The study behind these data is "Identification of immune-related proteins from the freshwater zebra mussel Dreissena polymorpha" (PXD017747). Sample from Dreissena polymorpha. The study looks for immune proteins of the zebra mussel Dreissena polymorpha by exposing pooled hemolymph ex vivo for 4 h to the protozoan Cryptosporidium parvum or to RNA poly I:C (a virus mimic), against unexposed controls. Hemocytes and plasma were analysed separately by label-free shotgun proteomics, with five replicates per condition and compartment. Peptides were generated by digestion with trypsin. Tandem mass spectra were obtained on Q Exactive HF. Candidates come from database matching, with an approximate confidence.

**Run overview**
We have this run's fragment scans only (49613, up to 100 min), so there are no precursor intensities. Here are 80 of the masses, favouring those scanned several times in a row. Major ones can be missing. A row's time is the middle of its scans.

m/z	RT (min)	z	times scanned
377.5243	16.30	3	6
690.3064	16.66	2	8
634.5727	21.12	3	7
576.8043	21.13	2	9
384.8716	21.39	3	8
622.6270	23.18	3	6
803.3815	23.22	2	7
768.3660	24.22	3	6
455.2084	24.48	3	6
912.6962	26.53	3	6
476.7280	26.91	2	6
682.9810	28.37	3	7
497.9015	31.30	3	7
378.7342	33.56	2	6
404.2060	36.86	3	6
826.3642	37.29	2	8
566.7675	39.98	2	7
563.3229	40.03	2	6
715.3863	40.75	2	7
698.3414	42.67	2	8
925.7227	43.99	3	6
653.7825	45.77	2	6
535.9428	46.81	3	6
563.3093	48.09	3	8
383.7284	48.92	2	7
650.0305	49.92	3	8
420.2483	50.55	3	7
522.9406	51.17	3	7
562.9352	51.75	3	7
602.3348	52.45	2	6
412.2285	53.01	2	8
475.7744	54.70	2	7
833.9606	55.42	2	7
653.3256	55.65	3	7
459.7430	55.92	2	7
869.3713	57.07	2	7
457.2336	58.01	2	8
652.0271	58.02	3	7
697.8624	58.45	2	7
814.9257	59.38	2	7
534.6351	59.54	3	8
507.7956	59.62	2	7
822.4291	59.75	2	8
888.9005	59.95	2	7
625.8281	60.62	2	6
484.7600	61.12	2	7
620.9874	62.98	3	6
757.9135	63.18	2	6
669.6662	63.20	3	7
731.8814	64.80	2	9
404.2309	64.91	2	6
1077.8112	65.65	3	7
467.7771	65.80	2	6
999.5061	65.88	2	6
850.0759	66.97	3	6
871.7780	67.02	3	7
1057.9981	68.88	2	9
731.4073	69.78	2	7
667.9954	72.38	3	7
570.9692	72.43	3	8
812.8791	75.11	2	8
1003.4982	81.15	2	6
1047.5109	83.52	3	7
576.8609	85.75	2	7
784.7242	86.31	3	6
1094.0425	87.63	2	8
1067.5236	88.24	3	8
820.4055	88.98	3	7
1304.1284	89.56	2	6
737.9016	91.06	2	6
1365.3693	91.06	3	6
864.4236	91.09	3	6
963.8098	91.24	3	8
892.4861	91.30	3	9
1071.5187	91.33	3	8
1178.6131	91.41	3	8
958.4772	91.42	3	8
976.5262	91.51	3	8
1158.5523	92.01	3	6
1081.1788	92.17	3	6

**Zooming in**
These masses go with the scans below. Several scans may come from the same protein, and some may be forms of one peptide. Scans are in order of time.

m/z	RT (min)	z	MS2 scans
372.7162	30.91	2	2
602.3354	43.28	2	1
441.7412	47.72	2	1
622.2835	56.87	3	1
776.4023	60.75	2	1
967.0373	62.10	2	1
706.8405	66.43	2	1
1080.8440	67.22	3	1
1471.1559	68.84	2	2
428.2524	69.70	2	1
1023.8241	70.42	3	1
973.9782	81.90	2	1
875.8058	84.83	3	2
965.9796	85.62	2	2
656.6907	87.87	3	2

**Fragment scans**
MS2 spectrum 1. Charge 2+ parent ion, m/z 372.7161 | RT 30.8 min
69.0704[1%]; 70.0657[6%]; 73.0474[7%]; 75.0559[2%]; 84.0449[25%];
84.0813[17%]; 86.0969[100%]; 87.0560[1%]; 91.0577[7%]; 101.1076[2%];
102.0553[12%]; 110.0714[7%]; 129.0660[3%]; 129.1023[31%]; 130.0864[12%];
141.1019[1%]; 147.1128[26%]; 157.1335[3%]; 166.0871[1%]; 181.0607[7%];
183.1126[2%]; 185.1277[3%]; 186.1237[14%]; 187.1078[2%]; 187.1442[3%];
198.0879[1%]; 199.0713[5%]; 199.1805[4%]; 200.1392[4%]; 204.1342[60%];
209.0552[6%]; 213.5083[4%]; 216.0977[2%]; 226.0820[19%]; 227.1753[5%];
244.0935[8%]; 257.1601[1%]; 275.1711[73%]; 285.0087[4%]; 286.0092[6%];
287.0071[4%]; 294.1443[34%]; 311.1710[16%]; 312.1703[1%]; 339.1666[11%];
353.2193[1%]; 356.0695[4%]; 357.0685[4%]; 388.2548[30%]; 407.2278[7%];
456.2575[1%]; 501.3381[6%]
Call: ENILAGK - secure
Protein: Uncharacterized protein (DPMN_163179, A0A9D4ERL0)
Ions assigned:
69.0704[1%] <unassigned>; 70.0657[6%] <unassigned>; 73.0474[7%] <unassigned>; 75.0559[2%] <unassigned>; 84.0449[25%] <imm(E-H2O)>;
84.0813[17%] <imm(K-NH3)>; 86.0969[100%] <imm(L/I)>; 87.0560[1%] <imm(N)>; 91.0577[7%] <unassigned>; 101.1076[2%] <imm(K)>;
102.0553[12%] <a1+>; 110.0714[7%] <unassigned>; 129.0660[3%] <internal AG>; 129.1023[31%] <y1-H2O+>; 130.0864[12%] <y1-NH3+>;
141.1019[1%] <unassigned>; 147.1128[26%] <y1+>; 157.1335[3%] <internal LA-CO>; 166.0871[1%] <unassigned>; 181.0607[7%] <unassigned>;
183.1126[2%] <unassigned>; 185.1277[3%] <internal LA>; 186.1237[14%] <y2-H2O+>; 187.1078[2%] <y2-NH3+>; 187.1442[3%] <unassigned>;
198.0879[1%] <unassigned>; 199.0713[5%] <unassigned>; 199.1805[4%] <internal IL-CO>; 200.1392[4%] <unassigned>; 204.1342[60%] <y2+>;
209.0552[6%] <unassigned>; 213.5083[4%] <unassigned>; 216.0977[2%] <a2+>; 226.0820[19%] <b2-H2O+>; 227.1753[5%] <internal IL>;
244.0935[8%] <b2+>; 257.1601[1%] <y3-H2O+>; 275.1711[73%] <y3+>; 285.0087[4%] <unassigned>; 286.0092[6%] <unassigned>;
287.0071[4%] <unassigned>; 294.1443[34%] <unassigned>; 311.1710[16%] <unassigned>; 312.1703[1%] <unassigned>; 339.1666[11%] <b3-H2O+>;
353.2193[1%] <unassigned>; 356.0695[4%] <unassigned>; 357.0685[4%] <unassigned>; 388.2548[30%] <y4+>; 407.2278[7%] <unassigned>;
456.2575[1%] <unassigned>; 501.3381[6%] <y5+>

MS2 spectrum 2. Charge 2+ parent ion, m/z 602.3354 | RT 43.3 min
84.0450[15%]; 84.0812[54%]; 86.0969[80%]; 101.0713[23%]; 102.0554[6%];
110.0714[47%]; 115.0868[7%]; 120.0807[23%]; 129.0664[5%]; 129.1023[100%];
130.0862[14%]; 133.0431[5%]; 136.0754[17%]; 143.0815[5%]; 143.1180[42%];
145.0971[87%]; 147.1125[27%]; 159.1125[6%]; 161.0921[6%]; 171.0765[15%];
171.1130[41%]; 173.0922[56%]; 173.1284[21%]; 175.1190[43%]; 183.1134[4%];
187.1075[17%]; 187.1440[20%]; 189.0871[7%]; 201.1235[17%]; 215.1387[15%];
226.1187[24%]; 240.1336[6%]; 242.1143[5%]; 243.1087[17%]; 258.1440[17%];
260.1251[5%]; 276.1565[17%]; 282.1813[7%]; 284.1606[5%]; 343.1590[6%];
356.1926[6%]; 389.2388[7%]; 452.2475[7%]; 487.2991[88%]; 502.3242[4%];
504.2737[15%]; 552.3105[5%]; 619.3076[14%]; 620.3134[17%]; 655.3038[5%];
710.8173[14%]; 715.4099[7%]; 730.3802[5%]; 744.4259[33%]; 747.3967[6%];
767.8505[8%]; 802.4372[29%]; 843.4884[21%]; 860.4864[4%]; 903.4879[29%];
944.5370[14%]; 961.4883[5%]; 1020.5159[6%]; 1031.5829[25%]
Call: TASTVNQLIEK - secure
Protein: Probable glycerol kinase (DPMN_031723, A0A9D4RIA3)
Ions assigned:
84.0450[15%] <imm(E-H2O)>; 84.0812[54%] <imm(K-NH3)>; 86.0969[80%] <imm(L/I)>; 101.0713[23%] <imm(Q)>; 102.0554[6%] <imm(E)>;
110.0714[47%] <unassigned>; 115.0868[7%] <unassigned>; 120.0807[23%] <unassigned>; 129.0664[5%] <unassigned>; 129.1023[100%] <y1-H2O+>;
130.0862[14%] <y1-NH3+>; 133.0431[5%] <unassigned>; 136.0754[17%] <unassigned>; 143.0815[5%] <unassigned>; 143.1180[42%] <unassigned>;
145.0971[87%] <a2+>; 147.1125[27%] <y1+>; 159.1125[6%] <unassigned>; 161.0921[6%] <unassigned>; 171.0765[15%] <unassigned>;
171.1130[41%] <unassigned>; 173.0922[56%] <b2+>; 173.1284[21%] <unassigned>; 175.1190[43%] <unassigned>; 183.1134[4%] <unassigned>;
187.1075[17%] <unassigned>; 187.1440[20%] <unassigned>; 189.0871[7%] <unassigned>; 201.1235[17%] <unassigned>; 215.1387[15%] <unassigned>;
226.1187[24%] <unassigned>; 240.1336[6%] <unassigned>; 242.1143[5%] <b3-H2O+>; 243.1087[17%] <unassigned>; 258.1440[17%] <y2-H2O+>;
260.1251[5%] <b3+>; 276.1565[17%] <y2+>; 282.1813[7%] <unassigned>; 284.1606[5%] <unassigned>; 343.1590[6%] <b4-H2O+>;
356.1926[6%] <internal NQL>; 389.2388[7%] <y3+>; 452.2475[7%] <unassigned>; 487.2991[88%] <unassigned>; 502.3242[4%] <y4+>;
504.2737[15%] <unassigned>; 552.3105[5%] <unassigned>; 619.3076[14%] <unassigned>; 620.3134[17%] <unassigned>; 655.3038[5%] <unassigned>;
710.8173[14%] <unassigned>; 715.4099[7%] <unassigned>; 730.3802[5%] <unassigned>; 744.4259[33%] <y6+>; 747.3967[6%] <unassigned>;
767.8505[8%] <unassigned>; 802.4372[29%] <unassigned>; 843.4884[21%] <y7+>; 860.4864[4%] <unassigned>; 903.4879[29%] <unassigned>;
944.5370[14%] <y8+>; 961.4883[5%] <unassigned>; 1020.5159[6%] <unassigned>; 1031.5829[25%] <y9+>
Probable second peptide in the scan: AVVPQC[Carbamidomethyl]EC[Carbamidomethyl]LKDTVER, charge 3, m/z 601.96; its peaks: 171.1130 b2+, 175.1190 y1+, 619.3076 y5+, 747.3967 y6+, 860.4864 y7+, 1020.5159 y8+

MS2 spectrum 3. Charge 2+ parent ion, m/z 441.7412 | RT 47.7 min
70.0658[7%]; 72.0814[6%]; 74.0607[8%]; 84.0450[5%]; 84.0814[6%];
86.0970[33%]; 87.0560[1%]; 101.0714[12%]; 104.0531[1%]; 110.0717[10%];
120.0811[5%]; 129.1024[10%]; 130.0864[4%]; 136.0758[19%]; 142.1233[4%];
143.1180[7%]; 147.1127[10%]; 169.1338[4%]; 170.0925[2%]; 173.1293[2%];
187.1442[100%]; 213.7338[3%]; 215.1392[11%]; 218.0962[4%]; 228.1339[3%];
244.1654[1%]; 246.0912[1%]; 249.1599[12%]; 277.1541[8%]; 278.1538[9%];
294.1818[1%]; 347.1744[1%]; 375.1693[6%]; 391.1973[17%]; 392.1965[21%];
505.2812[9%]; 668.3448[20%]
Call: TLYINMK - secure
Protein: Uncharacterized protein (DPMN_163179, A0A9D4ERL0)
Ions assigned:
70.0658[7%] <unassigned>; 72.0814[6%] <unassigned>; 74.0607[8%] <a1+>; 84.0450[5%] <unassigned>; 84.0814[6%] <imm(K-NH3)>;
86.0970[33%] <imm(L/I)>; 87.0560[1%] <imm(N)>; 101.0714[12%] <unassigned>; 104.0531[1%] <imm(M)>; 110.0717[10%] <unassigned>;
120.0811[5%] <unassigned>; 129.1024[10%] <y1-H2O+>; 130.0864[4%] <y1-NH3+>; 136.0758[19%] <imm(Y)>; 142.1233[4%] <unassigned>;
143.1180[7%] <unassigned>; 147.1127[10%] <y1+>; 169.1338[4%] <unassigned>; 170.0925[2%] <unassigned>; 173.1293[2%] <unassigned>;
187.1442[100%] <a2+>; 213.7338[3%] <unassigned>; 215.1392[11%] <b2+>; 218.0962[4%] <internal NM-CO>; 228.1339[3%] <internal IN>;
244.1654[1%] <unassigned>; 246.0912[1%] <internal NM>; 249.1599[12%] <internal LY-CO>; 277.1541[8%] <internal LY>; 278.1538[9%] <y2+>;
294.1818[1%] <unassigned>; 347.1744[1%] <unassigned>; 375.1693[6%] <y3-NH3+>; 391.1973[17%] <internal YIN>; 392.1965[21%] <y3+>;
505.2812[9%] <y4+>; 668.3448[20%] <y5+>

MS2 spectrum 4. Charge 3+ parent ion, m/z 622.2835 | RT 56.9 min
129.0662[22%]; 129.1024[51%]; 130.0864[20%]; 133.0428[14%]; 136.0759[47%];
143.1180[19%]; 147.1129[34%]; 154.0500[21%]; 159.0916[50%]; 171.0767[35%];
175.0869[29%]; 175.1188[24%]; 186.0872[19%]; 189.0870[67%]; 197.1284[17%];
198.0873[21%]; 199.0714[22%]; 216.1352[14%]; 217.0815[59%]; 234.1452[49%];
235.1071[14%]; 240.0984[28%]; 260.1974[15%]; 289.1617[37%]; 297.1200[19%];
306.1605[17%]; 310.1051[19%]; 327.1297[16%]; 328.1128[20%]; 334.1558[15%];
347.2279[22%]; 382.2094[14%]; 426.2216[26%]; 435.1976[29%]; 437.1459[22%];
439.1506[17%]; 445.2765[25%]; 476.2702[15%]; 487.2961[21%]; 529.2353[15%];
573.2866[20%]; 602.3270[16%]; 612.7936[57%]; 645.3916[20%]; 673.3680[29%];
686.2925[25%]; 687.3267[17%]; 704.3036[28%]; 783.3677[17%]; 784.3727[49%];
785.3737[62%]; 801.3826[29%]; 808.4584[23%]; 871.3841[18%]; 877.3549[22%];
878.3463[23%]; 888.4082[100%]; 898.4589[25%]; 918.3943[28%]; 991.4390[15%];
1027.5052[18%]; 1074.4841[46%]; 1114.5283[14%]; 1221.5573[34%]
Call: SEEQGIFWSNNFHGGR - secure
Protein: Uncharacterized protein (DPMN_163179, A0A9D4ERL0)
Ions assigned:
129.0662[22%] <unassigned>; 129.1024[51%] <unassigned>; 130.0864[20%] <unassigned>; 133.0428[14%] <unassigned>; 136.0759[47%] <unassigned>;
143.1180[19%] <unassigned>; 147.1129[34%] <unassigned>; 154.0500[21%] <unassigned>; 159.0916[50%] <imm(W)>; 171.0767[35%] <unassigned>;
175.0869[29%] <unassigned>; 175.1188[24%] <y1+>; 186.0872[19%] <unassigned>; 189.0870[67%] <a2+>; 197.1284[17%] <unassigned>;
198.0873[21%] <unassigned>; 199.0714[22%] <b2-H2O+>; 216.1352[14%] <unassigned>; 217.0815[59%] <b2+>; 234.1452[49%] <unassigned>;
235.1071[14%] <unassigned>; 240.0984[28%] <unassigned>; 260.1974[15%] <unassigned>; 289.1617[37%] <y3+>; 297.1200[19%] <unassigned>;
306.1605[17%] <unassigned>; 310.1051[19%] <unassigned>; 327.1297[16%] <unassigned>; 328.1128[20%] <b3-H2O+>; 334.1558[15%] <unassigned>;
347.2279[22%] <unassigned>; 382.2094[14%] <unassigned>; 426.2216[26%] <y4+>; 435.1976[29%] <unassigned>; 437.1459[22%] <unassigned>;
439.1506[17%] <unassigned>; 445.2765[25%] <unassigned>; 476.2702[15%] <unassigned>; 487.2961[21%] <unassigned>; 529.2353[15%] <y9-NH3++>;
573.2866[20%] <y5+>; 602.3270[16%] <unassigned>; 612.7936[57%] <unassigned>; 645.3916[20%] <unassigned>; 673.3680[29%] <unassigned>;
686.2925[25%] <unassigned>; 687.3267[17%] <y6+>; 704.3036[28%] <unassigned>; 783.3677[17%] <unassigned>; 784.3727[49%] <unassigned>;
785.3737[62%] <unassigned>; 801.3826[29%] <y7+>; 808.4584[23%] <unassigned>; 871.3841[18%] <y8-NH3+>; 877.3549[22%] <unassigned>;
878.3463[23%] <unassigned>; 888.4082[100%] <y8+>; 898.4589[25%] <unassigned>; 918.3943[28%] <unassigned>; 991.4390[15%] <unassigned>;
1027.5052[18%] <unassigned>; 1074.4841[46%] <y9+>; 1114.5283[14%] <unassigned>; 1221.5573[34%] <y10+>

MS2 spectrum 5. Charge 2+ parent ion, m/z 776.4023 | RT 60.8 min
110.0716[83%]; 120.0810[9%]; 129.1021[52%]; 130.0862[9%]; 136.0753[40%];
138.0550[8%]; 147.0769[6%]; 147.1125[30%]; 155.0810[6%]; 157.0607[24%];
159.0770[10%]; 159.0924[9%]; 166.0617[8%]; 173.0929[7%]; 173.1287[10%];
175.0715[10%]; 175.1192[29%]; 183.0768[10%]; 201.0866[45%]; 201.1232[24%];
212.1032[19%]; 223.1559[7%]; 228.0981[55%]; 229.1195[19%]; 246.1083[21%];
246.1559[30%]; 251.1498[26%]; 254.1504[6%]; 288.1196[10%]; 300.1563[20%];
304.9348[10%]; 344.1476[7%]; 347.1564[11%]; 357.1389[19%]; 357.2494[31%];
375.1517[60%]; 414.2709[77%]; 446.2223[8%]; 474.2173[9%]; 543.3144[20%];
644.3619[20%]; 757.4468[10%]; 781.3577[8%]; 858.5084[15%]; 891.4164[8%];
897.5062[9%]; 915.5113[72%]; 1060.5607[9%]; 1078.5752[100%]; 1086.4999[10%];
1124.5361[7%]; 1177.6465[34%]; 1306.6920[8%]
Call: SSAEVYGTLTEGPLK - secure
Protein: Probable glycerol kinase (DPMN_031723, A0A9D4RIA3)
Ions assigned:
110.0716[83%] <unassigned>; 120.0810[9%] <unassigned>; 129.1021[52%] <y1-H2O+>; 130.0862[9%] <y1-NH3+>; 136.0753[40%] <imm(Y)>;
138.0550[8%] <unassigned>; 147.0769[6%] <a2+>; 147.1125[30%] <y1+>; 155.0810[6%] <internal GP>; 157.0607[24%] <b2-H2O+>;
159.0770[10%] <internal SA>; 159.0924[9%] <unassigned>; 166.0617[8%] <unassigned>; 173.0929[7%] <internal AE-CO>; 173.1287[10%] <unassigned>;
175.0715[10%] <b2+>; 175.1192[29%] <unassigned>; 183.0768[10%] <internal AE-H2O>; 201.0866[45%] <internal AE>; 201.1232[24%] <internal EV-CO>;
212.1032[19%] <unassigned>; 223.1559[7%] <unassigned>; 228.0981[55%] <b3-H2O+>; 229.1195[19%] <internal EV>; 246.1083[21%] <b3+>;
246.1559[30%] <unassigned>; 251.1498[26%] <unassigned>; 254.1504[6%] <unassigned>; 288.1196[10%] <internal SAE>; 300.1563[20%] <internal AEV>;
304.9348[10%] <unassigned>; 344.1476[7%] <unassigned>; 347.1564[11%] <a4+>; 357.1389[19%] <b4-H2O+>; 357.2494[31%] <y3+>;
375.1517[60%] <b4+>; 414.2709[77%] <y4+>; 446.2223[8%] <a5+>; 474.2173[9%] <b5+>; 543.3144[20%] <y5+>;
644.3619[20%] <y6+>; 757.4468[10%] <y7+>; 781.3577[8%] <unassigned>; 858.5084[15%] <unassigned>; 891.4164[8%] <unassigned>;
897.5062[9%] <y9-H2O+>; 915.5113[72%] <y9+>; 1060.5607[9%] <y10-H2O+>; 1078.5752[100%] <y10+>; 1086.4999[10%] <unassigned>;
1124.5361[7%] <unassigned>; 1177.6465[34%] <y11+>; 1306.6920[8%] <y12+>

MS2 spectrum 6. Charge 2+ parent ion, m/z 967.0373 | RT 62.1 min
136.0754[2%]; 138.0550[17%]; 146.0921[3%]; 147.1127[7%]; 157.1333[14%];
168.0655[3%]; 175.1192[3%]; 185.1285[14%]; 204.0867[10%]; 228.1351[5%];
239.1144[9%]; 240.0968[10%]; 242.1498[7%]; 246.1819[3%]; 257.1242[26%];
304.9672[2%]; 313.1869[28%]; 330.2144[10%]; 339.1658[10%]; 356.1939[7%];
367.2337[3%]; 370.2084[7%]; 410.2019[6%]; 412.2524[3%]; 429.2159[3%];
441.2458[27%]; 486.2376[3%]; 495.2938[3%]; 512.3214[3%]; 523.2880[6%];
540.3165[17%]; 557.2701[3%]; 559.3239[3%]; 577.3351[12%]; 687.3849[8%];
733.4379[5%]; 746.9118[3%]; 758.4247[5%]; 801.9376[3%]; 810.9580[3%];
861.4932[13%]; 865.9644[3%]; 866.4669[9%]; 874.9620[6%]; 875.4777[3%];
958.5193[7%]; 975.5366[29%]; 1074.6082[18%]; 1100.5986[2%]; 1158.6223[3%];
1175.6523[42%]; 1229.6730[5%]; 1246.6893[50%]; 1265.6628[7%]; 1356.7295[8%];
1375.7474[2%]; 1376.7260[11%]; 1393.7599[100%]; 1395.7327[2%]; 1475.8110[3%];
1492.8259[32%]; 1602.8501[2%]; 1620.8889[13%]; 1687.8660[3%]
Call: ALQQVFATVNGARPYAVK - secure
Protein: Uncharacterized protein (DPMN_163179, A0A9D4ERL0)
Ions assigned:
136.0754[2%] <imm(Y)>; 138.0550[17%] <unassigned>; 146.0921[3%] <unassigned>; 147.1127[7%] <y1+>; 157.1333[14%] <a2+>;
168.0655[3%] <unassigned>; 175.1192[3%] <unassigned>; 185.1285[14%] <b2+>; 204.0867[10%] <unassigned>; 228.1351[5%] <internal QV>;
239.1144[9%] <unassigned>; 240.0968[10%] <unassigned>; 242.1498[7%] <internal LQ>; 246.1819[3%] <y2+>; 257.1242[26%] <internal QQ>;
304.9672[2%] <unassigned>; 313.1869[28%] <b3+>; 330.2144[10%] <unassigned>; 339.1658[10%] <unassigned>; 356.1939[7%] <internal QQV>;
367.2337[3%] <unassigned>; 370.2084[7%] <internal LQQ>; 410.2019[6%] <unassigned>; 412.2524[3%] <unassigned>; 429.2159[3%] <unassigned>;
441.2458[27%] <b4+>; 486.2376[3%] <unassigned>; 495.2938[3%] <unassigned>; 512.3214[3%] <a5+>; 523.2880[6%] <b5-NH3+>;
540.3165[17%] <b5+>; 557.2701[3%] <unassigned>; 559.3239[3%] <unassigned>; 577.3351[12%] <y5+>; 687.3849[8%] <b6+>;
733.4379[5%] <y6+>; 746.9118[3%] <y14++>; 758.4247[5%] <b7+>; 801.9376[3%] <y15-H2O++>; 810.9580[3%] <y15++>;
861.4932[13%] <y8+>; 865.9644[3%] <y16-H2O++>; 866.4669[9%] <y16-NH3++>; 874.9620[6%] <y16++>; 875.4777[3%] <unassigned>;
958.5193[7%] <unassigned>; 975.5366[29%] <y9+>; 1074.6082[18%] <y10+>; 1100.5986[2%] <unassigned>; 1158.6223[3%] <y11-NH3+>;
1175.6523[42%] <y11+>; 1229.6730[5%] <y12-NH3+>; 1246.6893[50%] <y12+>; 1265.6628[7%] <unassigned>; 1356.7295[8%] <b13+>;
1375.7474[2%] <y13-H2O+>; 1376.7260[11%] <y13-NH3+>; 1393.7599[100%] <y13+>; 1395.7327[2%] <unassigned>; 1475.8110[3%] <y14-NH3+>;
1492.8259[32%] <y14+>; 1602.8501[2%] <unassigned>; 1620.8889[13%] <y15+>; 1687.8660[3%] <unassigned>

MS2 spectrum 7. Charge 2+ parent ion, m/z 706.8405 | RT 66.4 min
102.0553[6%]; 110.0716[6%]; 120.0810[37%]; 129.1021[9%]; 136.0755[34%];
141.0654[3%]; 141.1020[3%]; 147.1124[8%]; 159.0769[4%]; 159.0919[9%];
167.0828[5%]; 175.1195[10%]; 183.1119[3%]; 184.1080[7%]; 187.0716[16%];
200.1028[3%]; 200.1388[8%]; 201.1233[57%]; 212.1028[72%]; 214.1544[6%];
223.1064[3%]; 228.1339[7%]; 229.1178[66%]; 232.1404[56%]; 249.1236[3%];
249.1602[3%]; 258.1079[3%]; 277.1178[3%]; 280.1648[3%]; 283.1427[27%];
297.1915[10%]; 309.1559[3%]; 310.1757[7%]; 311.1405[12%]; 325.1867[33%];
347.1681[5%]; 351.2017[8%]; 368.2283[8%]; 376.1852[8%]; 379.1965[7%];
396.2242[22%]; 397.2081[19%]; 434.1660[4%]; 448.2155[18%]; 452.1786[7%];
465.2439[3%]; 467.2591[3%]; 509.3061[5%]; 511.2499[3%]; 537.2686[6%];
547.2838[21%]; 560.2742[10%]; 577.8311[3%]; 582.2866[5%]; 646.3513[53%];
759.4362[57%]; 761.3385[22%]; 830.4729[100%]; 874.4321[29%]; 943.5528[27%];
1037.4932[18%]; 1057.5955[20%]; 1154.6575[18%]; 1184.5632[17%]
Call: VEFYLNSYSYK - secure
Protein: Uncharacterized protein (DPMN_163179, A0A9D4ERL0)
Ions assigned:
102.0553[6%] <imm(E)>; 110.0716[6%] <unassigned>; 120.0810[37%] <imm(F)>; 129.1021[9%] <y1-H2O+>; 136.0755[34%] <imm(Y)>;
141.0654[3%] <unassigned>; 141.1020[3%] <unassigned>; 147.1124[8%] <y1+>; 159.0769[4%] <unassigned>; 159.0919[9%] <unassigned>;
167.0828[5%] <unassigned>; 175.1195[10%] <unassigned>; 183.1119[3%] <unassigned>; 184.1080[7%] <unassigned>; 187.0716[16%] <unassigned>;
200.1028[3%] <unassigned>; 200.1388[8%] <unassigned>; 201.1233[57%] <a2+>; 212.1028[72%] <unassigned>; 214.1544[6%] <unassigned>;
223.1064[3%] <unassigned>; 228.1339[7%] <unassigned>; 229.1178[66%] <b2+>; 232.1404[56%] <unassigned>; 249.1236[3%] <unassigned>;
249.1602[3%] <unassigned>; 258.1079[3%] <unassigned>; 277.1178[3%] <unassigned>; 280.1648[3%] <unassigned>; 283.1427[27%] <unassigned>;
297.1915[10%] <unassigned>; 309.1559[3%] <unassigned>; 310.1757[7%] <y2+>; 311.1405[12%] <unassigned>; 325.1867[33%] <unassigned>;
347.1681[5%] <unassigned>; 351.2017[8%] <unassigned>; 368.2283[8%] <unassigned>; 376.1852[8%] <b3+>; 379.1965[7%] <y3-H2O+>;
396.2242[22%] <unassigned>; 397.2081[19%] <y3+>; 434.1660[4%] <unassigned>; 448.2155[18%] <unassigned>; 452.1786[7%] <internal NSYS>;
465.2439[3%] <unassigned>; 467.2591[3%] <unassigned>; 509.3061[5%] <unassigned>; 511.2499[3%] <unassigned>; 537.2686[6%] <unassigned>;
547.2838[21%] <unassigned>; 560.2742[10%] <y4+>; 577.8311[3%] <unassigned>; 582.2866[5%] <unassigned>; 646.3513[53%] <unassigned>;
759.4362[57%] <unassigned>; 761.3385[22%] <y6+>; 830.4729[100%] <unassigned>; 874.4321[29%] <y7+>; 943.5528[27%] <unassigned>;
1037.4932[18%] <y8+>; 1057.5955[20%] <unassigned>; 1154.6575[18%] <unassigned>; 1184.5632[17%] <y9+>

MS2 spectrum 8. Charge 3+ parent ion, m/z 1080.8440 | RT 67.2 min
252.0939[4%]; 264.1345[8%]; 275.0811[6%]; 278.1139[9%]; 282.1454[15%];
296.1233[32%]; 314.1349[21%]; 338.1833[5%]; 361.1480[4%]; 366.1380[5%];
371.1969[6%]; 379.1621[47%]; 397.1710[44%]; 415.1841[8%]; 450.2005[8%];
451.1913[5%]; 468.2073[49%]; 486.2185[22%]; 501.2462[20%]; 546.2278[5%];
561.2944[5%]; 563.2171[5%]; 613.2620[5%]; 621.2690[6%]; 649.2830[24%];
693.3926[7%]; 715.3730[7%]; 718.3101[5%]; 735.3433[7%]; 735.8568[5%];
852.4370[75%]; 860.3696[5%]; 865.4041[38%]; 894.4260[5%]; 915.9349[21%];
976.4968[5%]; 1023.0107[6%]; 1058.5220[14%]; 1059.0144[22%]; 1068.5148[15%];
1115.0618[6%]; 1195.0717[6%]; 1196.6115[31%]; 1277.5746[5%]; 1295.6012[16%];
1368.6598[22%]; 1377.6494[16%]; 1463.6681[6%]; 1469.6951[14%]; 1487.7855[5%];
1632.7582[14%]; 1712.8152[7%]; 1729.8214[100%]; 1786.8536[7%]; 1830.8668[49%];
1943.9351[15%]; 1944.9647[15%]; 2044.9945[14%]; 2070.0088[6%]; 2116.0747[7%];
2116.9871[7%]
Call: DPTTAYSNC[Carbamidomethyl]IATITPYTGDKTDHTIYYR picked at isotope +2 - probable / DPTTAYSN[Deamidated]C[Carbamidomethyl]IATITPYTGDKTDHTIYYR picked at isotope +1 - outside chance
Protein: Uncharacterized protein (DPMN_163179, A0A9D4ERL0)
Ions assigned (first sequence):
252.0939[4%] <unassigned>; 264.1345[8%] <unassigned>; 275.0811[6%] <internal NC[Carbamidomethyl]>; 278.1139[9%] <unassigned>; 282.1454[15%] <unassigned>;
296.1233[32%] <b3-H2O+>; 314.1349[21%] <b3+>; 338.1833[5%] <y2+>; 361.1480[4%] <unassigned>; 366.1380[5%] <unassigned>;
371.1969[6%] <unassigned>; 379.1621[47%] <unassigned>; 397.1710[44%] <b4-H2O+>; 415.1841[8%] <b4+>; 450.2005[8%] <unassigned>;
451.1913[5%] <unassigned>; 468.2073[49%] <b5-H2O+>; 486.2185[22%] <b5+>; 501.2462[20%] <y3+>; 546.2278[5%] <unassigned>;
561.2944[5%] <unassigned>; 563.2171[5%] <unassigned>; 613.2620[5%] <unassigned>; 621.2690[6%] <unassigned>; 649.2830[24%] <b6+>;
693.3926[7%] <unassigned>; 715.3730[7%] <y5+>; 718.3101[5%] <b7-H2O+>; 735.3433[7%] <y12++>; 735.8568[5%] <unassigned>;
852.4370[75%] <y6+>; 860.3696[5%] <unassigned>; 865.4041[38%] <y14++>; 894.4260[5%] <unassigned>; 915.9349[21%] <y15++>;
976.4968[5%] <unassigned>; 1023.0107[6%] <y17++>; 1058.5220[14%] <y18++>; 1059.0144[22%] <y18++ isotope>; 1068.5148[15%] <y8+>;
1115.0618[6%] <y19++>; 1195.0717[6%] <y20++>; 1196.6115[31%] <y9+>; 1277.5746[5%] <unassigned>; 1295.6012[16%] <y22++>;
1368.6598[22%] <y11+>; 1377.6494[16%] <unassigned>; 1463.6681[6%] <unassigned>; 1469.6951[14%] <y12+>; 1487.7855[5%] <unassigned>;
1632.7582[14%] <y13+>; 1712.8152[7%] <y14-NH3+>; 1729.8214[100%] <y14+>; 1786.8536[7%] <unassigned>; 1830.8668[49%] <y15+>;
1943.9351[15%] <y16+>; 1944.9647[15%] <unassigned>; 2044.9945[14%] <y17+>; 2070.0088[6%] <unassigned>; 2116.0747[7%] <y18+>;
2116.9871[7%] <unassigned>

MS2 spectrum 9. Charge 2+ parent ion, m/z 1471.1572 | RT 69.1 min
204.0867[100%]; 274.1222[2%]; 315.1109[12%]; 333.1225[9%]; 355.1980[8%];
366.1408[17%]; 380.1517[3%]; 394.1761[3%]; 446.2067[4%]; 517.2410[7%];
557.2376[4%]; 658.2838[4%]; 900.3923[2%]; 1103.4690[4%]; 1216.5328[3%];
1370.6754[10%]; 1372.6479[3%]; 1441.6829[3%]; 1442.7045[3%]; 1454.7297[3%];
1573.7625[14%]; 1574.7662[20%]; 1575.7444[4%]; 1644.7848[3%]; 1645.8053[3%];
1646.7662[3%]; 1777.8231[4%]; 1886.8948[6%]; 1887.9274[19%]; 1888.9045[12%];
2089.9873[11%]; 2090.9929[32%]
Call: ATC[Carbamidomethyl]IAPLFINQTYSC[Carbamidomethyl]K plus an N-glycan near 1054 Da; its composition is open - probable
Protein: Uncharacterized protein (DPMN_163179, A0A9D4ERL0)
Ions assigned:
204.0867[100%] <HexNAc oxonium>; 274.1222[2%] <internal C[Carbamidomethyl]I>; 315.1109[12%] <b3-H2O+>; 333.1225[9%] <b3+>; 355.1980[8%] <unassigned>;
366.1408[17%] <HexHexNAc oxonium>; 380.1517[3%] <unassigned>; 394.1761[3%] <y3+>; 446.2067[4%] <b4+>; 517.2410[7%] <b5+>;
557.2376[4%] <y4+>; 658.2838[4%] <y5+>; 900.3923[2%] <y7+>; 1103.4690[4%] <unassigned>; 1216.5328[3%] <unassigned>;
1370.6754[10%] <y11+>; 1372.6479[3%] <unassigned>; 1441.6829[3%] <unassigned>; 1442.7045[3%] <unassigned>; 1454.7297[3%] <unassigned>;
1573.7625[14%] <unassigned>; 1574.7662[20%] <unassigned>; 1575.7444[4%] <unassigned>; 1644.7848[3%] <unassigned>; 1645.8053[3%] <unassigned>;
1646.7662[3%] <unassigned>; 1777.8231[4%] <unassigned>; 1886.8948[6%] <Y0+>; 1887.9274[19%] <unassigned>; 1888.9045[12%] <unassigned>;
2089.9873[11%] <Y1+>; 2090.9929[32%] <unassigned>

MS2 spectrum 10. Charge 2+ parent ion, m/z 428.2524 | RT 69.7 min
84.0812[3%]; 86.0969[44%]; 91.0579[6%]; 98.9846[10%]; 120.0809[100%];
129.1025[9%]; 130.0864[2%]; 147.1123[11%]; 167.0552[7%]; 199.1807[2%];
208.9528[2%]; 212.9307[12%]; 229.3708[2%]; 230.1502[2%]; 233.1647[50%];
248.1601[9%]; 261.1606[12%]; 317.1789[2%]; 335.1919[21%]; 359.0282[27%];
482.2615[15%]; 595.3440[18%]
Call: FLIFSTK - probable
Protein: Probable glycerol kinase (DPMN_031723, A0A9D4RIA3)
Ions assigned:
84.0812[3%] <imm(K-NH3)>; 86.0969[44%] <imm(L/I)>; 91.0579[6%] <unassigned>; 98.9846[10%] <unassigned>; 120.0809[100%] <imm(F)>;
129.1025[9%] <y1-H2O+>; 130.0864[2%] <y1-NH3+>; 147.1123[11%] <y1+>; 167.0552[7%] <unassigned>; 199.1807[2%] <unassigned>;
208.9528[2%] <unassigned>; 212.9307[12%] <unassigned>; 229.3708[2%] <unassigned>; 230.1502[2%] <y2-H2O+>; 233.1647[50%] <a2+>;
248.1601[9%] <y2+>; 261.1606[12%] <b2+>; 317.1789[2%] <y3-H2O+>; 335.1919[21%] <y3+>; 359.0282[27%] <unassigned>;
482.2615[15%] <y4+>; 595.3440[18%] <y5+>

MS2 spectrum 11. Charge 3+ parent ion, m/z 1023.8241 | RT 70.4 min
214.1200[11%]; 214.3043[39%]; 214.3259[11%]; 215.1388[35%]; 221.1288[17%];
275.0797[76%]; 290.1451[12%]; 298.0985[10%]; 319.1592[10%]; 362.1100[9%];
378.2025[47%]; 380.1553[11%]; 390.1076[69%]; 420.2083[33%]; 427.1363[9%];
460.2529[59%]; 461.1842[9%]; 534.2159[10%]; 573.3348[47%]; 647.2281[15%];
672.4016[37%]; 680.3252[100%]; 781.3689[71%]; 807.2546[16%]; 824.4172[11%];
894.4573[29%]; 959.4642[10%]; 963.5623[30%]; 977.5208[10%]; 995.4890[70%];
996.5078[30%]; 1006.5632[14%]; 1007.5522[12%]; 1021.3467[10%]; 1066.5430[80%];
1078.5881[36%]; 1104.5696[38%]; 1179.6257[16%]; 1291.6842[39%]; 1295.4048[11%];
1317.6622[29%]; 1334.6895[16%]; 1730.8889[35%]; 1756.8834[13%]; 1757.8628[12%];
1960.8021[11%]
Call: TLYINM[Oxidation]KDPTTAYSNC[Carbamidomethyl]IATITPYTGDK picked at isotope +1 - favoured / TLYIN[Deamidated]M[Oxidation]KDPTTAYSNC[Carbamidomethyl]IATITPYTGDK - outside chance / TLYINM[Oxidation]KDPTTAYSN[Deamidated]C[Carbamidomethyl]IATITPYTGDK - outside chance
Protein: Uncharacterized protein (DPMN_163179, A0A9D4ERL0)
Ions assigned (first sequence):
214.1200[11%] <unassigned>; 214.3043[39%] <unassigned>; 214.3259[11%] <unassigned>; 215.1388[35%] <b2+>; 221.1288[17%] <unassigned>;
275.0797[76%] <unassigned>; 290.1451[12%] <unassigned>; 298.0985[10%] <unassigned>; 319.1592[10%] <y3+>; 362.1100[9%] <internal SNC[Carbamidomethyl]>;
378.2025[47%] <b3+>; 380.1553[11%] <unassigned>; 390.1076[69%] <unassigned>; 420.2083[33%] <y4+>; 427.1363[9%] <unassigned>;
460.2529[59%] <unassigned>; 461.1842[9%] <unassigned>; 534.2159[10%] <internal PYTGD>; 573.3348[47%] <unassigned>; 647.2281[15%] <unassigned>;
672.4016[37%] <unassigned>; 680.3252[100%] <y6+>; 781.3689[71%] <y7+>; 807.2546[16%] <unassigned>; 824.4172[11%] <unassigned>;
894.4573[29%] <y8+>; 959.4642[10%] <unassigned>; 963.5623[30%] <unassigned>; 977.5208[10%] <unassigned>; 995.4890[70%] <b8+>;
996.5078[30%] <unassigned>; 1006.5632[14%] <unassigned>; 1007.5522[12%] <unassigned>; 1021.3467[10%] <unassigned>; 1066.5430[80%] <y10+>;
1078.5881[36%] <unassigned>; 1104.5696[38%] <unassigned>; 1179.6257[16%] <y11+>; 1291.6842[39%] <unassigned>; 1295.4048[11%] <unassigned>;
1317.6622[29%] <unassigned>; 1334.6895[16%] <unassigned>; 1730.8889[35%] <unassigned>; 1756.8834[13%] <unassigned>; 1757.8628[12%] <unassigned>;
1960.8021[11%] <unassigned>

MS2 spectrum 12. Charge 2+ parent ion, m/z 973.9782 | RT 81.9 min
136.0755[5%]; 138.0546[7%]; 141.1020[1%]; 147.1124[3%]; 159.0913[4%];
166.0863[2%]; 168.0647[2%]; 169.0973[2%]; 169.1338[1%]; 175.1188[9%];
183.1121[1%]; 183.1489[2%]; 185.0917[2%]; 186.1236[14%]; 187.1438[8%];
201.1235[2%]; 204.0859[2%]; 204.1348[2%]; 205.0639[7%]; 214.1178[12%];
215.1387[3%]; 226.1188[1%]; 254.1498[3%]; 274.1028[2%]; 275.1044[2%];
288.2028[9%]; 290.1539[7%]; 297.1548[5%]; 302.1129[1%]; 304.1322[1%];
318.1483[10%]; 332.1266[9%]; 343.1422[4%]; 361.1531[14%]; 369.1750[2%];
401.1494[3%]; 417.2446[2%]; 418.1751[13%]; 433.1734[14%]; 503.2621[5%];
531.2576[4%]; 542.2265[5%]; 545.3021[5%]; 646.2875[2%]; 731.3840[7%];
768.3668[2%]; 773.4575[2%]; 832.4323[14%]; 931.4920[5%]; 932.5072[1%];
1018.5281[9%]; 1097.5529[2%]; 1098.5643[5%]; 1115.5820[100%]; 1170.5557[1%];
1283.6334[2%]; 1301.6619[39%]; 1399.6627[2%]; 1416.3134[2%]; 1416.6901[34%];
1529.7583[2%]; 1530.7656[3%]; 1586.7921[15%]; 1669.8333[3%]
Call: NVM[Oxidation]GIDWPSVTWQELR - secure
Protein: Uncharacterized protein (DPMN_163179, A0A9D4ERL0)
Ions assigned:
136.0755[5%] <unassigned>; 138.0546[7%] <unassigned>; 141.1020[1%] <unassigned>; 147.1124[3%] <unassigned>; 159.0913[4%] <imm(W)>;
166.0863[2%] <unassigned>; 168.0647[2%] <unassigned>; 169.0973[2%] <unassigned>; 169.1338[1%] <unassigned>; 175.1188[9%] <y1+>;
183.1121[1%] <internal VT-H2O>; 183.1489[2%] <unassigned>; 185.0917[2%] <internal PS>; 186.1236[14%] <a2+>; 187.1438[8%] <unassigned>;
201.1235[2%] <internal VT>; 204.0859[2%] <unassigned>; 204.1348[2%] <unassigned>; 205.0639[7%] <internal M[Oxidation]G>; 214.1178[12%] <b2+>;
215.1387[3%] <unassigned>; 226.1188[1%] <unassigned>; 254.1498[3%] <unassigned>; 274.1028[2%] <unassigned>; 275.1044[2%] <unassigned>;
288.2028[9%] <y2+>; 290.1539[7%] <unassigned>; 297.1548[5%] <b3-CH4SO+>; 302.1129[1%] <internal DW>; 304.1322[1%] <internal VM[Oxidation]G>;
318.1483[10%] <internal M[Oxidation]GI>; 332.1266[9%] <unassigned>; 343.1422[4%] <b3-H2O+>; 361.1531[14%] <b3+>; 369.1750[2%] <unassigned>;
401.1494[3%] <b4-NH3+>; 417.2446[2%] <y3+>; 418.1751[13%] <b4+>; 433.1734[14%] <internal M[Oxidation]GID>; 503.2621[5%] <a5+>;
531.2576[4%] <b5+>; 542.2265[5%] <unassigned>; 545.3021[5%] <y4+>; 646.2875[2%] <b6+>; 731.3840[7%] <y5+>;
768.3668[2%] <b7-CH4SO+>; 773.4575[2%] <unassigned>; 832.4323[14%] <y6+>; 931.4920[5%] <y7+>; 932.5072[1%] <unassigned>;
1018.5281[9%] <y8+>; 1097.5529[2%] <unassigned>; 1098.5643[5%] <y9-NH3+>; 1115.5820[100%] <y9+>; 1170.5557[1%] <unassigned>;
1283.6334[2%] <unassigned>; 1301.6619[39%] <y10+>; 1399.6627[2%] <y11-NH3+>; 1416.3134[2%] <unassigned>; 1416.6901[34%] <y11+>;
1529.7583[2%] <y12+>; 1530.7656[3%] <unassigned>; 1586.7921[15%] <y13+>; 1669.8333[3%] <y14-CH4SO+>

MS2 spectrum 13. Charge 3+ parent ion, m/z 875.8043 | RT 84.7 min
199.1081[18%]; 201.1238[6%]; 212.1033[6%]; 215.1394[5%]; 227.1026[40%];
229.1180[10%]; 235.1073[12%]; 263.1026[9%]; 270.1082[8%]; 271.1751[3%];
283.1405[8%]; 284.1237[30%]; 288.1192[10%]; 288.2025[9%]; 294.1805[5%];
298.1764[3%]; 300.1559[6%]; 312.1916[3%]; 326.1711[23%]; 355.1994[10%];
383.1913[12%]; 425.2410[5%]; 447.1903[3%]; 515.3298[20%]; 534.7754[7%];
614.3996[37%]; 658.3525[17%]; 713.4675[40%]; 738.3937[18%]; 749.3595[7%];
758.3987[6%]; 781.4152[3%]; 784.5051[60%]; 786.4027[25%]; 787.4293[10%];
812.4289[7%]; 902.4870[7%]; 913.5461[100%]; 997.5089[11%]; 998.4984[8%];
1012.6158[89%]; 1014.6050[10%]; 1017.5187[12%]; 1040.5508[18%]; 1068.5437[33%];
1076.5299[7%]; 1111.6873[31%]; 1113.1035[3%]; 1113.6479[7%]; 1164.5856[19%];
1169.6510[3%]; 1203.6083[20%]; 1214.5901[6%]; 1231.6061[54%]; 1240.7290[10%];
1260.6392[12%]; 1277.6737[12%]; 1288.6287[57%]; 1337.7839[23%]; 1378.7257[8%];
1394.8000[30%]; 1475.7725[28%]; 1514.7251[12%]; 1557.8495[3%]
Call: ATDLTRQPNAYGPEVVEAVVNIIR - secure
Protein: Uncharacterized protein (DPMN_163179, A0A9D4ERL0)
Ions assigned:
199.1081[18%] <internal PE-CO>; 201.1238[6%] <internal DL-CO>; 212.1033[6%] <internal PN>; 215.1394[5%] <internal LT>; 227.1026[40%] <internal PE>;
229.1180[10%] <internal DL>; 235.1073[12%] <internal AY>; 263.1026[9%] <unassigned>; 270.1082[8%] <b3-H2O+>; 271.1751[3%] <y2-NH3+>;
283.1405[8%] <internal PNA>; 284.1237[30%] <internal GPE>; 288.1192[10%] <b3+>; 288.2025[9%] <y2+>; 294.1805[5%] <unassigned>;
298.1764[3%] <unassigned>; 300.1559[6%] <internal VEA>; 312.1916[3%] <unassigned>; 326.1711[23%] <internal PEV>; 355.1994[10%] <unassigned>;
383.1913[12%] <b4-H2O+>; 425.2410[5%] <internal PEVV>; 447.1903[3%] <internal YGPE>; 515.3298[20%] <y4+>; 534.7754[7%] <b10++>;
614.3996[37%] <y5+>; 658.3525[17%] <b6+>; 713.4675[40%] <y6+>; 738.3937[18%] <unassigned>; 749.3595[7%] <b14-NH3++>;
758.3987[6%] <unassigned>; 781.4152[3%] <unassigned>; 784.5051[60%] <y7+>; 786.4027[25%] <unassigned>; 787.4293[10%] <unassigned>;
812.4289[7%] <unassigned>; 902.4870[7%] <unassigned>; 913.5461[100%] <y8+>; 997.5089[11%] <b9+>; 998.4984[8%] <unassigned>;
1012.6158[89%] <y9+>; 1014.6050[10%] <unassigned>; 1017.5187[12%] <unassigned>; 1040.5508[18%] <a10+>; 1068.5437[33%] <b10+>;
1076.5299[7%] <unassigned>; 1111.6873[31%] <y10+>; 1113.1035[3%] <y20++>; 1113.6479[7%] <unassigned>; 1164.5856[19%] <unassigned>;
1169.6510[3%] <y21++>; 1203.6083[20%] <a11+>; 1214.5901[6%] <b11-NH3+>; 1231.6061[54%] <b11+>; 1240.7290[10%] <y11+>;
1260.6392[12%] <a12+>; 1277.6737[12%] <unassigned>; 1288.6287[57%] <b12+>; 1337.7839[23%] <y12+>; 1378.7257[8%] <unassigned>;
1394.8000[30%] <y13+>; 1475.7725[28%] <unassigned>; 1514.7251[12%] <b14+>; 1557.8495[3%] <unassigned>

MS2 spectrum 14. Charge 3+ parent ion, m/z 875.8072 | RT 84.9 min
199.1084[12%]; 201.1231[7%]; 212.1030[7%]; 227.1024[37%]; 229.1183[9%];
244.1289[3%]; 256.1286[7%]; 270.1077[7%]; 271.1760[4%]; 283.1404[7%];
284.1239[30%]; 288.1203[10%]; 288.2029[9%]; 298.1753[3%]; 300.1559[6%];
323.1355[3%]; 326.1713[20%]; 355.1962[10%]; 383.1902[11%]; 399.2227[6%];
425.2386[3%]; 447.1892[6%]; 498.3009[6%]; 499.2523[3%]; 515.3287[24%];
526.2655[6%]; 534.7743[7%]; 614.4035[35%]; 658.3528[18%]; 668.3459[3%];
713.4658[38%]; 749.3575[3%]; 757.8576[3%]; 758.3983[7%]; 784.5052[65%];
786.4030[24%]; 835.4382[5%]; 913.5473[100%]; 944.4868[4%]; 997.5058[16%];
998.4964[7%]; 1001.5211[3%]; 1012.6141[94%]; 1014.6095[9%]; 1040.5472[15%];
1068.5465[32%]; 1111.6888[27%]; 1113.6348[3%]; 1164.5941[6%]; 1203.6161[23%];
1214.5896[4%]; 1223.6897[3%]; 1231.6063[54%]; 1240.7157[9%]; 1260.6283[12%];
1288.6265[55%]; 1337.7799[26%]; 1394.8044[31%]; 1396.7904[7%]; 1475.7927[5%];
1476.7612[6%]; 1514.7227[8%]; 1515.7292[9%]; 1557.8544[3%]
The same precursor as scan 13 and at about the same time. Shared peaks include scan 13's y6+, y7+, y8+, y9+, y10+, y11+, y12+ and y13+.
Call: ATDLTRQPNAYGPEVVEAVVNIIR - secure
Protein: Uncharacterized protein (DPMN_163179, A0A9D4ERL0)
Ions assigned:
199.1084[12%] <internal PE-CO>; 201.1231[7%] <internal DL-CO>; 212.1030[7%] <internal PN>; 227.1024[37%] <internal PE>; 229.1183[9%] <internal DL>;
244.1289[3%] <unassigned>; 256.1286[7%] <unassigned>; 270.1077[7%] <b3-H2O+>; 271.1760[4%] <y2-NH3+>; 283.1404[7%] <internal PNA>;
284.1239[30%] <internal GPE>; 288.1203[10%] <b3+>; 288.2029[9%] <y2+>; 298.1753[3%] <unassigned>; 300.1559[6%] <internal VEA>;
323.1355[3%] <unassigned>; 326.1713[20%] <internal PEV>; 355.1962[10%] <unassigned>; 383.1902[11%] <b4-H2O+>; 399.2227[6%] <internal VVEA>;
425.2386[3%] <internal PEVV>; 447.1892[6%] <internal YGPE>; 498.3009[6%] <y4-NH3+>; 499.2523[3%] <b9++>; 515.3287[24%] <y4+>;
526.2655[6%] <b10-NH3++>; 534.7743[7%] <b10++>; 614.4035[35%] <y5+>; 658.3528[18%] <b6+>; 668.3459[3%] <unassigned>;
713.4658[38%] <y6+>; 749.3575[3%] <b14-NH3++>; 757.8576[3%] <b14++>; 758.3983[7%] <unassigned>; 784.5052[65%] <y7+>;
786.4030[24%] <b7+>; 835.4382[5%] <unassigned>; 913.5473[100%] <y8+>; 944.4868[4%] <unassigned>; 997.5058[16%] <b9+>;
998.4964[7%] <unassigned>; 1001.5211[3%] <unassigned>; 1012.6141[94%] <y9+>; 1014.6095[9%] <unassigned>; 1040.5472[15%] <a10+>;
1068.5465[32%] <b10+>; 1111.6888[27%] <y10+>; 1113.6348[3%] <unassigned>; 1164.5941[6%] <unassigned>; 1203.6161[23%] <a11+>;
1214.5896[4%] <b11-NH3+>; 1223.6897[3%] <y11-NH3+>; 1231.6063[54%] <b11+>; 1240.7157[9%] <y11+>; 1260.6283[12%] <a12+>;
1288.6265[55%] <b12+>; 1337.7799[26%] <y12+>; 1394.8044[31%] <y13+>; 1396.7904[7%] <unassigned>; 1475.7927[5%] <unassigned>;
1476.7612[6%] <unassigned>; 1514.7227[8%] <b14+>; 1515.7292[9%] <b14+ isotope>; 1557.8544[3%] <y14+>

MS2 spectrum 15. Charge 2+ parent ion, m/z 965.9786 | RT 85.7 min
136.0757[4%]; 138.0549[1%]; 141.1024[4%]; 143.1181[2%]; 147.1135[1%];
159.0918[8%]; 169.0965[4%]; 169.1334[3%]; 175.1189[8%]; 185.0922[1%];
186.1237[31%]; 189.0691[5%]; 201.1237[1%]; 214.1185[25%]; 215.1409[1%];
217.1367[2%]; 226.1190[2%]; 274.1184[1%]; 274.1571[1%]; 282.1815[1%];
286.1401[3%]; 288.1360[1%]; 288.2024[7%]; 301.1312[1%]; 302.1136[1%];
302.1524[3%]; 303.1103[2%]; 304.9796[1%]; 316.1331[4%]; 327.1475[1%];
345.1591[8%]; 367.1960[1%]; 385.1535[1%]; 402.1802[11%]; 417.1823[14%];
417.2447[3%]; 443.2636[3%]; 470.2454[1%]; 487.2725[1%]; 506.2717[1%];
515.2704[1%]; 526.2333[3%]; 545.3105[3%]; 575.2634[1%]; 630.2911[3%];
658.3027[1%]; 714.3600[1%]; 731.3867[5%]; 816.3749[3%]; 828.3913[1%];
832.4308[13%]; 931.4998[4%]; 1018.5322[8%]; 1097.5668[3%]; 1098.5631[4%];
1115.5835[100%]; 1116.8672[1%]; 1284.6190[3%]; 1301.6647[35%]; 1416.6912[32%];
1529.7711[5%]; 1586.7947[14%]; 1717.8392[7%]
Compared with scan 12, this peptide measures about 16.00 Da lighter. The peaks in common include that scan's y6+, y7+, y8+, y9+, y10+, y11+, y12+ and y13+. Moved by the same mass: scan 12's b3+ to 345.1591, b4+ to 402.1802, b6+ to 630.2911.
Call: NVMGIDWPSVTWQELR - secure
Protein: Uncharacterized protein (DPMN_163179, A0A9D4ERL0)
Ions assigned:
136.0757[4%] <unassigned>; 138.0549[1%] <unassigned>; 141.1024[4%] <unassigned>; 143.1181[2%] <unassigned>; 147.1135[1%] <unassigned>;
159.0918[8%] <imm(W)>; 169.0965[4%] <unassigned>; 169.1334[3%] <unassigned>; 175.1189[8%] <y1+>; 185.0922[1%] <internal PS>;
186.1237[31%] <a2+>; 189.0691[5%] <internal MG>; 201.1237[1%] <internal VT>; 214.1185[25%] <b2+>; 215.1409[1%] <unassigned>;
217.1367[2%] <unassigned>; 226.1190[2%] <unassigned>; 274.1184[1%] <internal DW-CO>; 274.1571[1%] <unassigned>; 282.1815[1%] <unassigned>;
286.1401[3%] <internal GID>; 288.1360[1%] <internal TW>; 288.2024[7%] <y2+>; 301.1312[1%] <unassigned>; 302.1136[1%] <internal DW>;
302.1524[3%] <internal MGI>; 303.1103[2%] <unassigned>; 304.9796[1%] <unassigned>; 316.1331[4%] <unassigned>; 327.1475[1%] <b3-H2O+>;
345.1591[8%] <b3+>; 367.1960[1%] <unassigned>; 385.1535[1%] <b4-NH3+>; 402.1802[11%] <b4+>; 417.1823[14%] <internal MGID>;
417.2447[3%] <y3+>; 443.2636[3%] <unassigned>; 470.2454[1%] <unassigned>; 487.2725[1%] <unassigned>; 506.2717[1%] <unassigned>;
515.2704[1%] <unassigned>; 526.2333[3%] <unassigned>; 545.3105[3%] <unassigned>; 575.2634[1%] <unassigned>; 630.2911[3%] <b6+>;
658.3027[1%] <unassigned>; 714.3600[1%] <y5-NH3+>; 731.3867[5%] <y5+>; 816.3749[3%] <b7+>; 828.3913[1%] <unassigned>;
832.4308[13%] <y6+>; 931.4998[4%] <y7+>; 1018.5322[8%] <y8+>; 1097.5668[3%] <y9-H2O+>; 1098.5631[4%] <y9-NH3+>;
1115.5835[100%] <y9+>; 1116.8672[1%] <unassigned>; 1284.6190[3%] <unassigned>; 1301.6647[35%] <y10+>; 1416.6912[32%] <y11+>;
1529.7711[5%] <y12+>; 1586.7947[14%] <y13+>; 1717.8392[7%] <y14+>

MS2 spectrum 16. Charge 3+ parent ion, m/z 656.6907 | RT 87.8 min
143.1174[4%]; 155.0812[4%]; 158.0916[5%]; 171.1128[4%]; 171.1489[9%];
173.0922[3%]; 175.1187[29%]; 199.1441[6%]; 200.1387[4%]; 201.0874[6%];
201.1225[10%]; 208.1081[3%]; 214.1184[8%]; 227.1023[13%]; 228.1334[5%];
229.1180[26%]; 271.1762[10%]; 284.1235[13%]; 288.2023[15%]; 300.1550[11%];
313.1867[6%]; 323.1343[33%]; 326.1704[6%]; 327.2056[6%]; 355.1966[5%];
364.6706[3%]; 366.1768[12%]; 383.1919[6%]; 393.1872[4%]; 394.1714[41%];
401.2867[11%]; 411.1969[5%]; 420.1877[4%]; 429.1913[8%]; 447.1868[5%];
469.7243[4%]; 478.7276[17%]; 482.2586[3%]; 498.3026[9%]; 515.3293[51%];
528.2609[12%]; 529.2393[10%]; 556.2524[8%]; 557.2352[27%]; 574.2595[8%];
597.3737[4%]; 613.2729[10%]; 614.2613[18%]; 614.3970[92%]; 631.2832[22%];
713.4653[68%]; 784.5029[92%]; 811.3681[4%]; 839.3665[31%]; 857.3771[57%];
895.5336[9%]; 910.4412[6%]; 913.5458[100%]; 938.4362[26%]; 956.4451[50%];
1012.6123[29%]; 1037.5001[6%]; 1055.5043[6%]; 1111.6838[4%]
Compared with scan 13, this peptide measures about 657.34 Da lighter. Recurring here: scan 13's y2+, y4+, y5+, y6+, y7+, y8+, y9+ and y10+. Shifted by that mass: scan 13's b10+ to 411.1969 (b4+ here), b11+ to 574.2595 (b5+ here), b12+ to 631.2832 (b6+ here), b14+ to 857.3771 (b8+ here).
Call: QPNAYGPEVVEAVVNIIR - secure
Protein: Uncharacterized protein (DPMN_163179, A0A9D4ERL0)
Ions assigned:
143.1174[4%] <internal AV-CO>; 155.0812[4%] <internal GP>; 158.0916[5%] <y1-NH3+>; 171.1128[4%] <internal AV>; 171.1489[9%] <internal VV-CO>;
173.0922[3%] <internal EA-CO>; 175.1187[29%] <y1+>; 199.1441[6%] <internal VV>; 200.1387[4%] <internal NI-CO>; 201.0874[6%] <internal EA>;
201.1225[10%] <internal EV-CO>; 208.1081[3%] <b2-H2O+>; 214.1184[8%] <internal VN>; 227.1023[13%] <internal PE>; 228.1334[5%] <internal NI>;
229.1180[26%] <internal EV>; 271.1762[10%] <y2-NH3+>; 284.1235[13%] <internal GPE>; 288.2023[15%] <y2+>; 300.1550[11%] <internal VEA>;
313.1867[6%] <internal VVN>; 323.1343[33%] <b3-NH3+>; 326.1704[6%] <internal PEV>; 327.2056[6%] <unassigned>; 355.1966[5%] <unassigned>;
364.6706[3%] <unassigned>; 366.1768[12%] <unassigned>; 383.1919[6%] <internal GPEV>; 393.1872[4%] <b4-H2O+>; 394.1714[41%] <b4-NH3+>;
401.2867[11%] <y3+>; 411.1969[5%] <b4+>; 420.1877[4%] <unassigned>; 429.1913[8%] <unassigned>; 447.1868[5%] <internal YGPE>;
469.7243[4%] <unassigned>; 478.7276[17%] <unassigned>; 482.2586[3%] <unassigned>; 498.3026[9%] <y4-NH3+>; 515.3293[51%] <y4+>;
528.2609[12%] <unassigned>; 529.2393[10%] <unassigned>; 556.2524[8%] <b5-H2O+>; 557.2352[27%] <b5-NH3+>; 574.2595[8%] <b5+>;
597.3737[4%] <y5-NH3+>; 613.2729[10%] <b6-H2O+>; 614.2613[18%] <b6-NH3+>; 614.3970[92%] <y5+>; 631.2832[22%] <b6+>;
713.4653[68%] <y6+>; 784.5029[92%] <y7+>; 811.3681[4%] <unassigned>; 839.3665[31%] <b8-H2O+>; 857.3771[57%] <b8+>;
895.5336[9%] <y8-H2O+>; 910.4412[6%] <unassigned>; 913.5458[100%] <y8+>; 938.4362[26%] <b9-H2O+>; 956.4451[50%] <b9+>;
1012.6123[29%] <y9+>; 1037.5001[6%] <b10-H2O+>; 1055.5043[6%] <b10+>; 1111.6838[4%] <y10+>

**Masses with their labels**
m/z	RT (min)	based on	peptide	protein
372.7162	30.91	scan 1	ENILAGK	Uncharacterized protein (A0A9D4ERL0)
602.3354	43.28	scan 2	TASTVNQLIEK	Probable glycerol kinase (A0A9D4RIA3)
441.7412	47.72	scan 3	TLYINMK	Uncharacterized protein (A0A9D4ERL0)
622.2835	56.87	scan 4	SEEQGIFWSNNFHGGR	Uncharacterized protein (A0A9D4ERL0)
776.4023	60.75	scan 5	SSAEVYGTLTEGPLK	Probable glycerol kinase (A0A9D4RIA3)
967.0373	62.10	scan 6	ALQQVFATVNGARPYAVK	Uncharacterized protein (A0A9D4ERL0)
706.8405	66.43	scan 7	VEFYLNSYSYK	Uncharacterized protein (A0A9D4ERL0)
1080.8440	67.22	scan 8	DPTTAYSNC[Carbamidomethyl]IATITPYTGDKTDHTIYYR picked at isotope +2	Uncharacterized protein (A0A9D4ERL0)
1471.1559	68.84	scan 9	ATC[Carbamidomethyl]IAPLFINQTYSC[Carbamidomethyl]K carrying about 1054 Da of N-glycan of unsettled composition	Uncharacterized protein (A0A9D4ERL0)
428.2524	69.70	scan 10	FLIFSTK	Probable glycerol kinase (A0A9D4RIA3)
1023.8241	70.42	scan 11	TLYINM[Oxidation]KDPTTAYSNC[Carbamidomethyl]IATITPYTGDK picked at isotope +1 (uncertain)	Uncharacterized protein (A0A9D4ERL0)
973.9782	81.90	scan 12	NVM[Oxidation]GIDWPSVTWQELR	Uncharacterized protein (A0A9D4ERL0)
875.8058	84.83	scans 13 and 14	ATDLTRQPNAYGPEVVEAVVNIIR	Uncharacterized protein (A0A9D4ERL0)
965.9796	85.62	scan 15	NVMGIDWPSVTWQELR	Uncharacterized protein (A0A9D4ERL0)
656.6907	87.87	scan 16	QPNAYGPEVVEAVVNIIR	Uncharacterized protein (A0A9D4ERL0)

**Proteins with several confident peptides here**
- Scans 1, 3, 4, 6, 7, 8, 9, 11, 12, 13, 14, 15 and 16: 11 peptides of Uncharacterized protein (DPMN_163179, A0A9D4ERL0). These scans cover residues 23-46, 109-124, 150-165, 238-248, 274-291, 366-381, 446-480 and 579-585 of its 724 residues.
- Scans 2, 5 and 10: 3 peptides of Probable glycerol kinase (DPMN_031723, A0A9D4RIA3). These scans cover residues 20-26, 114-124 and 231-245 of its 453 residues.